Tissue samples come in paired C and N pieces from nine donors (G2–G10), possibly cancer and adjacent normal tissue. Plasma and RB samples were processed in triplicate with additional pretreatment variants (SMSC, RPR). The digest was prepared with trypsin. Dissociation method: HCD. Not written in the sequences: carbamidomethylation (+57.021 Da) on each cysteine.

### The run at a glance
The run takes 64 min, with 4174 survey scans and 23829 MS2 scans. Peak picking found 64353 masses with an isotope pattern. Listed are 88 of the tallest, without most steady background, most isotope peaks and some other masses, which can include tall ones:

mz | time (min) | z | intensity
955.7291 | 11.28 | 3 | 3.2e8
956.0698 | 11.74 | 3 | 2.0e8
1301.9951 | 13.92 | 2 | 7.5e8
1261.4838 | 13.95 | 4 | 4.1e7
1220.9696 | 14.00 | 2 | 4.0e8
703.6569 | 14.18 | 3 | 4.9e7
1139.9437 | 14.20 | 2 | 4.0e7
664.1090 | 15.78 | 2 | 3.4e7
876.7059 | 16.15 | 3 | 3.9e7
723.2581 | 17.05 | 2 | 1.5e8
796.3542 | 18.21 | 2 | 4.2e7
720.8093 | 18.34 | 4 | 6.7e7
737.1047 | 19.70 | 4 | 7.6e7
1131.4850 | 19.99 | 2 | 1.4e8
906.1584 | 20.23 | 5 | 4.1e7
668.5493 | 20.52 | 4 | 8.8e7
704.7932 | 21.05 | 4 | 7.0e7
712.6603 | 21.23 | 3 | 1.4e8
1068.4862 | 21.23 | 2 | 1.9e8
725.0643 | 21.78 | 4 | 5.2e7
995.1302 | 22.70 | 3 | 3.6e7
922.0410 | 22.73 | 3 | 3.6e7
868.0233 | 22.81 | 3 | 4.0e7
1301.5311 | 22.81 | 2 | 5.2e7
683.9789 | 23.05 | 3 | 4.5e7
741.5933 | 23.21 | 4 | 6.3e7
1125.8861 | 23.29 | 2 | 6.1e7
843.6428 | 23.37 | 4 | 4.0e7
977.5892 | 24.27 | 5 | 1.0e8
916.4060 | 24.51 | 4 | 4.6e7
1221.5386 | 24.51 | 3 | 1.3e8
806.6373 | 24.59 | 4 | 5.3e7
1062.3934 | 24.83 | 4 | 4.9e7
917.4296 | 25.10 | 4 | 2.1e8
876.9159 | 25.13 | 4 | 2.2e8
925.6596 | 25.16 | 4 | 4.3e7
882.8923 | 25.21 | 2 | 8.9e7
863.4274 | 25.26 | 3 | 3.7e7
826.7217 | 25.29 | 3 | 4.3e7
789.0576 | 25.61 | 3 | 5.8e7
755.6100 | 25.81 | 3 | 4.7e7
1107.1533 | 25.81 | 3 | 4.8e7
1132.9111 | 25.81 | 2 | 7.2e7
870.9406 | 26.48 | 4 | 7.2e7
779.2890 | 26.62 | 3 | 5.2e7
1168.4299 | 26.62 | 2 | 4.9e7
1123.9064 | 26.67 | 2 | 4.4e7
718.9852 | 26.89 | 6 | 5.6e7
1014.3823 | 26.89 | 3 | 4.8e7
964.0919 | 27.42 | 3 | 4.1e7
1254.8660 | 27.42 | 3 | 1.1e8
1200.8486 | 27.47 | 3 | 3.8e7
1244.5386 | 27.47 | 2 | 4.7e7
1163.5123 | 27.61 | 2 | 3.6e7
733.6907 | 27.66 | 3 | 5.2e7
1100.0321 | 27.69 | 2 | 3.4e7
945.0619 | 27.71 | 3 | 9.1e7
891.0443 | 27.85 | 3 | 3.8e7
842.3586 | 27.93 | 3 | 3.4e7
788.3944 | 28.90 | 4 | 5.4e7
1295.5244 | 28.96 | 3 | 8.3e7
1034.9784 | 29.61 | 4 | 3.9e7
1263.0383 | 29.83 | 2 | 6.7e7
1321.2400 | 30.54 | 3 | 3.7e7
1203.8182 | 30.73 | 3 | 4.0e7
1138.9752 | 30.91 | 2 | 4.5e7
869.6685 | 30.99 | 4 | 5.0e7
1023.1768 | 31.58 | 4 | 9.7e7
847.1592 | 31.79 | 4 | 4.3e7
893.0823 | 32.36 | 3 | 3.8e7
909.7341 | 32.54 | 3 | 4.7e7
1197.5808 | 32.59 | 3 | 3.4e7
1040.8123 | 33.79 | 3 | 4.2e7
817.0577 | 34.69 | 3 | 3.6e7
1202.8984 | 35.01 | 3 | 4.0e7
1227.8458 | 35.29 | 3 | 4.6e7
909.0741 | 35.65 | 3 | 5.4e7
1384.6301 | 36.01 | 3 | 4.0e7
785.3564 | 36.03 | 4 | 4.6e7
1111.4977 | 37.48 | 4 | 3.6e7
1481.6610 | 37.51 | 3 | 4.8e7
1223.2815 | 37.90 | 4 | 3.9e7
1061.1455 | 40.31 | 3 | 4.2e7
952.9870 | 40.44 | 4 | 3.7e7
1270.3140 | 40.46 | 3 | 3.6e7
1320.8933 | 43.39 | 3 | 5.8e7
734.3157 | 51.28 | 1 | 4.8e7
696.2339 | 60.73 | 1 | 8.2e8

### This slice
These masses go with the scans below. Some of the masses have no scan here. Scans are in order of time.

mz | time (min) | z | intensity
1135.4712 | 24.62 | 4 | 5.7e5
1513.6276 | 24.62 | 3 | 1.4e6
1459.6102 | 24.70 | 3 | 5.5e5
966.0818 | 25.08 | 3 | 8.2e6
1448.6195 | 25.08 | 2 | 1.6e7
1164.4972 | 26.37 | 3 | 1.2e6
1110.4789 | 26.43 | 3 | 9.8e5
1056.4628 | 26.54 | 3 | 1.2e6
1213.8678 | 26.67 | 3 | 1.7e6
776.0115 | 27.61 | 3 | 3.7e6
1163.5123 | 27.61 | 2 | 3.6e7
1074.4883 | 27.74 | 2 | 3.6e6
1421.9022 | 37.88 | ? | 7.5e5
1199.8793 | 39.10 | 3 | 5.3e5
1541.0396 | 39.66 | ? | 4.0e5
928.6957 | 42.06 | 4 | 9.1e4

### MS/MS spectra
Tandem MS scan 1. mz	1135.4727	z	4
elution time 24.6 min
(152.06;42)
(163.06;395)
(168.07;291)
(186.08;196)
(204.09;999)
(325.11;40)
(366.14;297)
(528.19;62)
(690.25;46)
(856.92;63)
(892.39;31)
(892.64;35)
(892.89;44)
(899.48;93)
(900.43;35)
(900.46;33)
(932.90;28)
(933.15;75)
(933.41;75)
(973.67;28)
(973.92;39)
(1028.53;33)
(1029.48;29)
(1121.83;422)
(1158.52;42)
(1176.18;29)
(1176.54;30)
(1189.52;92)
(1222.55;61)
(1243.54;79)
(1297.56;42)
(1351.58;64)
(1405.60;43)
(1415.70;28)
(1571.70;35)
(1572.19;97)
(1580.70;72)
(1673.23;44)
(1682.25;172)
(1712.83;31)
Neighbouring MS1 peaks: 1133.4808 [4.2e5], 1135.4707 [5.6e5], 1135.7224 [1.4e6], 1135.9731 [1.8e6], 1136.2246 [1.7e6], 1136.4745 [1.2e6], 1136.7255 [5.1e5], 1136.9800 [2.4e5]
Annotated peaks: y8 899.48 | y9 +E 1028.53 | y13 1415.70 | y16 +PAE 1712.83 | y16 2+ 856.92 | y17 2+ +S 900.43 | y19 2+ +EE 1029.48 | y21 2+ +EE 1158.52 | y22 2+ +Q 1222.55 | ox HexNAc-2H2O 168.07 | ox HexNAc-H2O 186.08 | ox HexNAc 204.09 | ox HexHexNAc 366.14 | ox Hex2HexNAc 528.19 | Y2 4+ 892.39 | Y3 4+ 932.90 | Y1 3+ 1121.83 | Y2 3+ 1189.52 | Y3 3+ 1243.54 | Y4 3+ 1297.56 | Y5 3+ 1351.58 | Y0 2+ 1580.70 | Y1 2+ 1682.25 | Y2 4+ 13C 892.64 | Y2 4+ 13C2 892.89 | Y3 4+ 13C 933.15 | Y3 4+ 13C2 933.41
Ranked matches:
  ENGTDTVQEEEESPAEGSKDEPGEQVELK carrying about 1378 Da of N-glycan of unsettled composition | 0.90

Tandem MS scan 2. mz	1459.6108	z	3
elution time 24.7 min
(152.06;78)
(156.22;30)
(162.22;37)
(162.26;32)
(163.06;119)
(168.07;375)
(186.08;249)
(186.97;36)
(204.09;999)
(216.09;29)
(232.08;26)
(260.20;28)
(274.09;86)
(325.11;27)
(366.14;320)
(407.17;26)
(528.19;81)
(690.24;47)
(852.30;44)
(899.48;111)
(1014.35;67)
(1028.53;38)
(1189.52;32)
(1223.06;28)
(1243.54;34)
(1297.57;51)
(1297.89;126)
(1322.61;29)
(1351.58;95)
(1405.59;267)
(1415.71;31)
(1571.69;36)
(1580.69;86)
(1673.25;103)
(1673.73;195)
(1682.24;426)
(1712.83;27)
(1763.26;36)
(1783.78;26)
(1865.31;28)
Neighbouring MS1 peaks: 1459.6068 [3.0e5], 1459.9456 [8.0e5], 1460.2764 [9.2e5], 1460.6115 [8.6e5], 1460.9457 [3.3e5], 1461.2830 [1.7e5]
Annotated peaks: y2 +LK 260.20 | y8 899.48 | y9 +E 1028.53 | y13 1415.71 | y16 +PAE 1712.83 | y24 2+ 1322.61 | ox HexNAc-2H2O 168.07 | ox HexNAc-H2O 186.08 | ox HexNAc 204.09 | ox HexHexNAc 366.14 | ox Hex2HexNAc 528.19 | Y2 3+ 1189.52 | Y3 3+ 1243.54 | Y4 3+ 1297.57 | Y5 3+ 1351.58 | Y0 2+ 1580.69 | Y1 2+ 1682.24 | Y2 2+ 1783.78
Ranked matches:
  ENGTDTVQEEEESPAEGSKDEPGEQVELK carrying about 1216 Da of N-glycan of unsettled composition | 0.90

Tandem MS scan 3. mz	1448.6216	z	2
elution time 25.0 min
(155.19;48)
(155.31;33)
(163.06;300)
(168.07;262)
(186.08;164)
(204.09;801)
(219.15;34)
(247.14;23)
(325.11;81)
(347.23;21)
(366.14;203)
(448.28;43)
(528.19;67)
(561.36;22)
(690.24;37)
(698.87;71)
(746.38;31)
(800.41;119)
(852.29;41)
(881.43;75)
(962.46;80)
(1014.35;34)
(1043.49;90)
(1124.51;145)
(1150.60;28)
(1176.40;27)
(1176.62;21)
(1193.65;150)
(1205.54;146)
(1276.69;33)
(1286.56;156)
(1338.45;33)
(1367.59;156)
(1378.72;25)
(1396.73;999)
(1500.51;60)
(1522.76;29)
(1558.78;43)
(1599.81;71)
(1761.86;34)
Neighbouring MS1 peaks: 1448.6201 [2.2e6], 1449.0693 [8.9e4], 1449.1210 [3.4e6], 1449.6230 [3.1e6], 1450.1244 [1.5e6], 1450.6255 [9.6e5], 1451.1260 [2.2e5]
Annotated peaks: y3 +TVK 347.23 | y4 +T 448.28 | y5 +L 561.36 | b2 +VF 247.14 | b7 746.38 | a2 219.15 | ox HexNAc-2H2O 168.07 | ox HexNAc-H2O 186.08 | ox HexNAc 204.09 | ox HexHexNAc 366.14 | ox Hex2HexNAc 528.19 | Y1 2+ 698.87 | Y2 2+ 800.41 | Y3 2+ 881.43 | Y4 2+ 962.46 | Y5 2+ 1043.49 | Y0 1193.65 | Y1 1396.73 | Y2 1599.81 | Y3 1761.86
Ranked matches:
  VFGSQN(+1702.58)LTTVK | 0.90

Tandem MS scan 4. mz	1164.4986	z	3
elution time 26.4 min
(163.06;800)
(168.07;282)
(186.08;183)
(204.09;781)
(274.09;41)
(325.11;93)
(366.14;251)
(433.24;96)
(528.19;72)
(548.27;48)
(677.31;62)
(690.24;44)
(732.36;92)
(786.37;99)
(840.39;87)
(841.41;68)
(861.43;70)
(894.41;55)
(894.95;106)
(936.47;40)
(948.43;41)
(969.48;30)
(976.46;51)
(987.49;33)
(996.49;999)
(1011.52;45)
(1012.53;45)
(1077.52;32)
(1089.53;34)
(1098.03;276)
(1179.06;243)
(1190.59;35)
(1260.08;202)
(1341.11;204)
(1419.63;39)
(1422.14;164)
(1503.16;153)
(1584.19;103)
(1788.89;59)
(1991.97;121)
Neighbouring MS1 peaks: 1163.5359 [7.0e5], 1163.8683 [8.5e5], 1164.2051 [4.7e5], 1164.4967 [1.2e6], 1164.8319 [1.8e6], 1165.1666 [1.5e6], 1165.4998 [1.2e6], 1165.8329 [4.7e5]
Annotated peaks: y4 433.24 | y5 +D 548.27 | y6 +E 677.31 | y8 +AI 861.43 | y9 +D 976.46 | y10 +L 1089.53 | y11 +T 1190.59 | ox HexNAc-2H2O 168.07 | ox HexNAc-H2O 186.08 | ox HexNAc 204.09 | ox HexHexNAc 366.14 | ox Hex2HexNAc 528.19 | Y2 3+ 732.36 | Y3 3+ 786.37 | Y4 3+ 840.39 | Y5 3+ 894.41 | Y0 2+ 894.95 | Y1 2+ 996.49 | Y2 2+ 1098.03 | Y3 2+ 1179.06 | Y4 2+ 1260.08 | Y5 2+ 1341.11 | Y0 1788.89 | Y1 1991.97
Ranked matches:
  KQLNDTLDAIEDGTQK with an N-glycan of about 1703 Da, composition not settled | 0.90

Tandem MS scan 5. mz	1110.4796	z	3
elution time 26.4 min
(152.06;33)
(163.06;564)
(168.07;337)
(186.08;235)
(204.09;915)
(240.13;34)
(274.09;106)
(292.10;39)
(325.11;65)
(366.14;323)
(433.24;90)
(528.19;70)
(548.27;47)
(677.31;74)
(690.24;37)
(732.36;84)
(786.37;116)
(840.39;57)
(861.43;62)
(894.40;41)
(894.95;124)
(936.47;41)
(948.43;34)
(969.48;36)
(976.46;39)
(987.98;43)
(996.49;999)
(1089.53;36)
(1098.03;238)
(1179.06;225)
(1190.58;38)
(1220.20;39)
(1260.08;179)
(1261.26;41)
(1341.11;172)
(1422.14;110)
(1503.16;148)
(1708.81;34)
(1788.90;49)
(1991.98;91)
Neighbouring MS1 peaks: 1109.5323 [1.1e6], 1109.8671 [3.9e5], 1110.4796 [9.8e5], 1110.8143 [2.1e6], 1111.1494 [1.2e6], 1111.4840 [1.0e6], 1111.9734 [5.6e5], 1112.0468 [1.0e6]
Annotated peaks: y4 433.24 | y5 +D 548.27 | y6 +E 677.31 | y8 +AI 861.43 | y9 +D 976.46 | y10 +L 1089.53 | y11 +T 1190.58 | b2-NH3 240.13 | ox HexNAc-2H2O 168.07 | ox HexNAc-H2O 186.08 | ox HexNAc 204.09 | ox HexHexNAc 366.14 | ox Hex2HexNAc 528.19 | Y2 3+ 732.36 | Y3 3+ 786.37 | Y4 3+ 840.39 | Y5 3+ 894.40 | Y0 2+ 894.95 | Y1 2+ 996.49 | Y2 2+ 1098.03 | Y3 2+ 1179.06 | Y4 2+ 1260.08 | Y5 2+ 1341.11 | Y0 1788.90 | Y1 1991.98
Ranked matches:
  KQLNDTLDAIEDGTQK, glycosylated (about 1541 Da of glycan, composition uncertain) | 0.90

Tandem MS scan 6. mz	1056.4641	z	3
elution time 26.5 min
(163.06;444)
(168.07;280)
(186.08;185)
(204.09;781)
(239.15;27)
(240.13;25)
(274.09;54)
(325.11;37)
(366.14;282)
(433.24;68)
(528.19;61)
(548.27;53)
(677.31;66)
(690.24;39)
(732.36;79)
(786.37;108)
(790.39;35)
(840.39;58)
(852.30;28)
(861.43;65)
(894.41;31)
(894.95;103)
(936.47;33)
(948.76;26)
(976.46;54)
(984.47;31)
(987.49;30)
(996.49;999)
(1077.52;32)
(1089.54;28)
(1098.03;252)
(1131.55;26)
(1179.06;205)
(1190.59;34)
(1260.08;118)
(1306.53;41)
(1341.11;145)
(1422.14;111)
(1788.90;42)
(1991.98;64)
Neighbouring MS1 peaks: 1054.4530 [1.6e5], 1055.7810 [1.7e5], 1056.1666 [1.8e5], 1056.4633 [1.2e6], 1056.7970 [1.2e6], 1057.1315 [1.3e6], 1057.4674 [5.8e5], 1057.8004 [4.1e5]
Annotated peaks: y4 433.24 | y5 +D 548.27 | y6 +E 677.31 | y7 +I 790.39 | y8 +A 861.43 | y9 +D 976.46 | y10 +L 1089.54 | y11 +T 1190.59 | b2-H2O 239.15 | b2-NH3 240.13 | ox HexNAc-2H2O 168.07 | ox HexNAc-H2O 186.08 | ox HexNAc 204.09 | ox HexHexNAc 366.14 | ox Hex2HexNAc 528.19 | Y2 3+ 732.36 | Y3 3+ 786.37 | Y4 3+ 840.39 | Y5 3+ 894.41 | Y0 2+ 894.95 | Y1 2+ 996.49 | Y2 2+ 1098.03 | Y3 2+ 1179.06 | Y4 2+ 1260.08 | Y5 2+ 1341.11 | Y0 1788.90 | Y1 1991.98
Ranked matches:
  KQLNDTLDAIEDGTQK with an N-glycan of about 1378 Da, composition not settled | 0.90

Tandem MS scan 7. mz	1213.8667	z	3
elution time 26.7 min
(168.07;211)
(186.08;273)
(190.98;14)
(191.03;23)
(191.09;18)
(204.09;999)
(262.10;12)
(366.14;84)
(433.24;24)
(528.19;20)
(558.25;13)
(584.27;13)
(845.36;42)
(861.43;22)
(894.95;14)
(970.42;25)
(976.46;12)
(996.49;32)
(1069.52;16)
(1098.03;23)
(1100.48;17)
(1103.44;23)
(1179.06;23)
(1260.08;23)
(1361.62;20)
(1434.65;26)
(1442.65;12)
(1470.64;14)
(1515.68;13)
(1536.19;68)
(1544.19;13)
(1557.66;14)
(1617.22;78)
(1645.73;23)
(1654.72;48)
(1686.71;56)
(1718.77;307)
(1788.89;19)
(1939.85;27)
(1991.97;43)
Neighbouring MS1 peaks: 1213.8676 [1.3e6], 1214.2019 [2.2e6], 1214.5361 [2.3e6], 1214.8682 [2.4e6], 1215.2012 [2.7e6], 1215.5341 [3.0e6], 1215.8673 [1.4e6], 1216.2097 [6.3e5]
Annotated peaks: y4 433.24 | y8 861.43 | y9 +D 976.46 | ox HexNAc-2H2O 168.07 | ox HexNAc-H2O 186.08 | ox HexNAc 204.09 | ox HexHexNAc 366.14 | ox Hex2HexNAc 528.19 | Y0 2+ 894.95 | Y1 2+ 996.49 | Y1+Fuc 2+ 1069.52 | Y2 2+ 1098.03 | Y3 2+ 1179.06 | Y4 2+ 1260.08 | Y0 1788.89 | Y1 1991.97
Ranked matches:
  KQLN(+1850.69)DTLDAIEDGTQK | 0.90

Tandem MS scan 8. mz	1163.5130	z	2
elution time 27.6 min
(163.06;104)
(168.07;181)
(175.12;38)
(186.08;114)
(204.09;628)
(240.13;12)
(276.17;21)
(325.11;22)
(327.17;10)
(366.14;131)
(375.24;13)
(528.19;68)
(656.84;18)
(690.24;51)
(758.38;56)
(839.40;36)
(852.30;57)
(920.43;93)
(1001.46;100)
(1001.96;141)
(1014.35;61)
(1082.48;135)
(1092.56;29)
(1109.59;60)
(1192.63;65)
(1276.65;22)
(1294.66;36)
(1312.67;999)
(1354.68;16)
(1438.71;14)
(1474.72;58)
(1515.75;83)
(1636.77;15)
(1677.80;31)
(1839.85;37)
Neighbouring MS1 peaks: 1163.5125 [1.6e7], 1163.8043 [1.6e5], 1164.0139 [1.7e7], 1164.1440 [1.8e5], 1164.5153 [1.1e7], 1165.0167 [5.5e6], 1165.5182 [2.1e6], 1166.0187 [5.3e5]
Annotated peaks: y1 +R 175.12 | y2 +T 276.17 | y3 +V 375.24 | b3-H2O 240.13 | b4-H2O 327.17 | ox HexNAc-2H2O 168.07 | ox HexNAc-H2O 186.08 | ox HexNAc 204.09 | ox HexHexNAc 366.14 | ox Hex2HexNAc 528.19 | Y1 2+ 656.84 | Y2 2+ 758.38 | Y3 2+ 839.40 | Y4 2+ 920.43 | Y5 2+ 1001.46 | Y0 1109.59 | Y1 1312.67 | Y2 1515.75 | Y3 1677.80 | Y4 1839.85 | Y5 2+ 13C 1001.96
Ranked matches:
  GSLSYLN(+1216.42)VTR | 0.90

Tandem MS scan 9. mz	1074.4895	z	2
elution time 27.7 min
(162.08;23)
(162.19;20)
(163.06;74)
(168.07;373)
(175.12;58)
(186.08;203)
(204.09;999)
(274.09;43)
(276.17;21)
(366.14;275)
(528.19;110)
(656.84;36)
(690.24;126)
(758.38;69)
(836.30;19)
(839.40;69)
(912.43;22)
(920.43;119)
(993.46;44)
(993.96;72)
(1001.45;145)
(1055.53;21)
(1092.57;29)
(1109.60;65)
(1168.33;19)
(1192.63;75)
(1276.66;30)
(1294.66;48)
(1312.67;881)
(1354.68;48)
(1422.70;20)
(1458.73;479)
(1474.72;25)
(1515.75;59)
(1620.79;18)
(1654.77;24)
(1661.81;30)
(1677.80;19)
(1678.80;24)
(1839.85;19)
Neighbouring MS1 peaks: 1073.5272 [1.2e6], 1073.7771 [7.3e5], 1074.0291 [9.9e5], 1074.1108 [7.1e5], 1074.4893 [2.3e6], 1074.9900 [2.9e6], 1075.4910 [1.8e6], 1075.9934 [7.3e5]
Annotated peaks: y1 +R 175.12 | y2 +T 276.17 | ox HexNAc-2H2O 168.07 | ox HexNAc-H2O 186.08 | ox HexNAc 204.09 | ox HexHexNAc 366.14 | ox Hex2HexNAc 528.19 | Y1 2+ 656.84 | Y2 2+ 758.38 | Y3 2+ 839.40 | Y4 2+ 920.43 | Y5 2+ 1001.45 | Y0 1109.60 | Y1 1312.67 | Y1+Fuc 1458.73 | Y2 1515.75 | Y2+Fuc 1661.81 | Y3 1677.80 | Y4 1839.85 | Y3 13C 1678.80
Ranked matches:
  GSLSYLNVTR carrying about 1038 Da of N-glycan of unsettled composition | 0.90

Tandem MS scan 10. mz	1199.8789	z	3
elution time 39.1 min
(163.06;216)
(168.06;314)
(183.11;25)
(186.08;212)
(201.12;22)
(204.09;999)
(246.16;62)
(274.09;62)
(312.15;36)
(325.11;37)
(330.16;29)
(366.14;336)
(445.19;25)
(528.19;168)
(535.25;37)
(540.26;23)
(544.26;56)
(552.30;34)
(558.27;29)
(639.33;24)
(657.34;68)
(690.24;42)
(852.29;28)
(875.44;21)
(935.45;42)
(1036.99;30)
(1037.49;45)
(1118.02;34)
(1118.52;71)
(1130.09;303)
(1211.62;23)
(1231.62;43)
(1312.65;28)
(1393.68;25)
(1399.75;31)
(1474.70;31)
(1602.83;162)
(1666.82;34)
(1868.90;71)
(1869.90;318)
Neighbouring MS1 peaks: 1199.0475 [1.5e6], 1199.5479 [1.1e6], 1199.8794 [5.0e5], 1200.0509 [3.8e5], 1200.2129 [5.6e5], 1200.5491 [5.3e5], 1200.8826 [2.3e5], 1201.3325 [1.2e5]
Annotated peaks: y2 +AR 246.16 | y5 +SSD 535.25 | y13 1399.75 | b2 +VT 201.12 | b3 +E 330.16 | b5 +VD 544.26 | b6 +I 657.34 | b2-H2O 183.11 | b3-H2O 312.15 | b6-H2O 639.33 | ox HexNAc-2H2O 168.06 | ox HexNAc-H2O 186.08 | ox HexNAc 204.09 | ox HexHexNAc 366.14 | ox Hex2HexNAc 528.19 | Y3 3+ 875.44 | Y1 2+ 1130.09 | Y2 2+ 1231.62 | Y3 2+ 1312.65 | Y4 2+ 1393.68 | Y5 2+ 1474.70 | TEVD internal 445.19
Ranked matches:
  VTEVDIPSVQILNLSSDAR carrying about 1541 Da of N-glycan of unsettled composition, taking the precursor as the M+1 isotope peak | 0.90

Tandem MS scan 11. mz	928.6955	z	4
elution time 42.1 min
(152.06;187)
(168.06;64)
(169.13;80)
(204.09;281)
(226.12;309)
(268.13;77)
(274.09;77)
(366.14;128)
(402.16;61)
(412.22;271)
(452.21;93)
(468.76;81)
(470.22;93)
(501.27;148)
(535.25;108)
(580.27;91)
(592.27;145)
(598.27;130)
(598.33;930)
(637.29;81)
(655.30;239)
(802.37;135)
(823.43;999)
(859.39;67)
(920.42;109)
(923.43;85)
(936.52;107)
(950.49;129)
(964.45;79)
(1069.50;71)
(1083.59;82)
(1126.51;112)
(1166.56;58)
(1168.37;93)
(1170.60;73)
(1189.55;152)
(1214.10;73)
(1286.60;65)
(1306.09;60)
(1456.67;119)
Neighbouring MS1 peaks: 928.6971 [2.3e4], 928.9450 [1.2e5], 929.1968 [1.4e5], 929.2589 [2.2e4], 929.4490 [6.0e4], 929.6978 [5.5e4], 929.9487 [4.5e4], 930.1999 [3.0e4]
Annotated peaks: y4 501.27 | y7 +PQP 823.43 | y7 2+ 412.22 | y8 +L 936.52 | y8 2+ 468.76 | y9 +F 1083.59 | b5 402.16 | b8 +PVG 655.30 | b14 1189.55 | b15 +P 1286.60 | b17 +P(+15.99)G 1456.67 | b7-H2O 580.27 | b8-H2O 637.29 | PQ internal 226.12 | GPP(+15.99) internal 268.13 | PPQE internal 452.21 | PP(+15.99)GPP(+15.99)G internal 535.25
Ranked matches:
  TGDAGPVGPP(+15.99)GPP(+15.99)GPP(+15.99)GP(+15.99)PGPPSAGFDFSFLPQPPQEK | 0.15
  TGDAGPVGPP(+15.99)GP(+15.99)PGPP(+15.99)GPP(+15.99)GPPSAGFDFSFLPQPPQEK | 0.15

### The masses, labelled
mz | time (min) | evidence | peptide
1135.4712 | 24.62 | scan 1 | ENGTDTVQEEEESPAEGSKDEPGEQVELK carrying about 1378 Da of N-glycan of unsettled composition
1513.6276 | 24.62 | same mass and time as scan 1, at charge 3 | ENGTDTVQEEEESPAEGSKDEPGEQVELK, glycosylated (about 1378 Da of glycan, composition uncertain)
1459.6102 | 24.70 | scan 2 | ENGTDTVQEEEESPAEGSKDEPGEQVELK, glycosylated (about 1216 Da of glycan, composition uncertain)
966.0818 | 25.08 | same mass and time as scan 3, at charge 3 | VFGSQN(+1702.58)LTTVK
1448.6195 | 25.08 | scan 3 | VFGSQN(+1702.58)LTTVK
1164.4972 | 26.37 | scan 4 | KQLNDTLDAIEDGTQK carrying about 1703 Da of N-glycan of unsettled composition
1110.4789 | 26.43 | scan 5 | KQLNDTLDAIEDGTQK with an N-glycan of about 1541 Da, composition not settled
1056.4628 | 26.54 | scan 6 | KQLNDTLDAIEDGTQK with an N-glycan of about 1378 Da, composition not settled
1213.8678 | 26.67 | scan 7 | KQLN(+1850.69)DTLDAIEDGTQK
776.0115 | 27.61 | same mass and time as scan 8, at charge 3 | GSLSYLN(+1216.42)VTR
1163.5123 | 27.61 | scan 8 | GSLSYLN(+1216.42)VTR
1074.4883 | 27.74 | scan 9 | GSLSYLNVTR plus an N-glycan near 1038 Da; its composition is open
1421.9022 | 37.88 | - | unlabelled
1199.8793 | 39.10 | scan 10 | VTEVDIPSVQILNLSSDAR with an N-glycan of about 1541 Da, composition not settled, taking the precursor as the M+1 isotope peak
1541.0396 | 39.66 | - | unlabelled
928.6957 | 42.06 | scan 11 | TGDAGPVGPP(+15.99)GPP(+15.99)GPP(+15.99)GP(+15.99)PGPPSAGFDFSFLPQPPQEK (only a guess)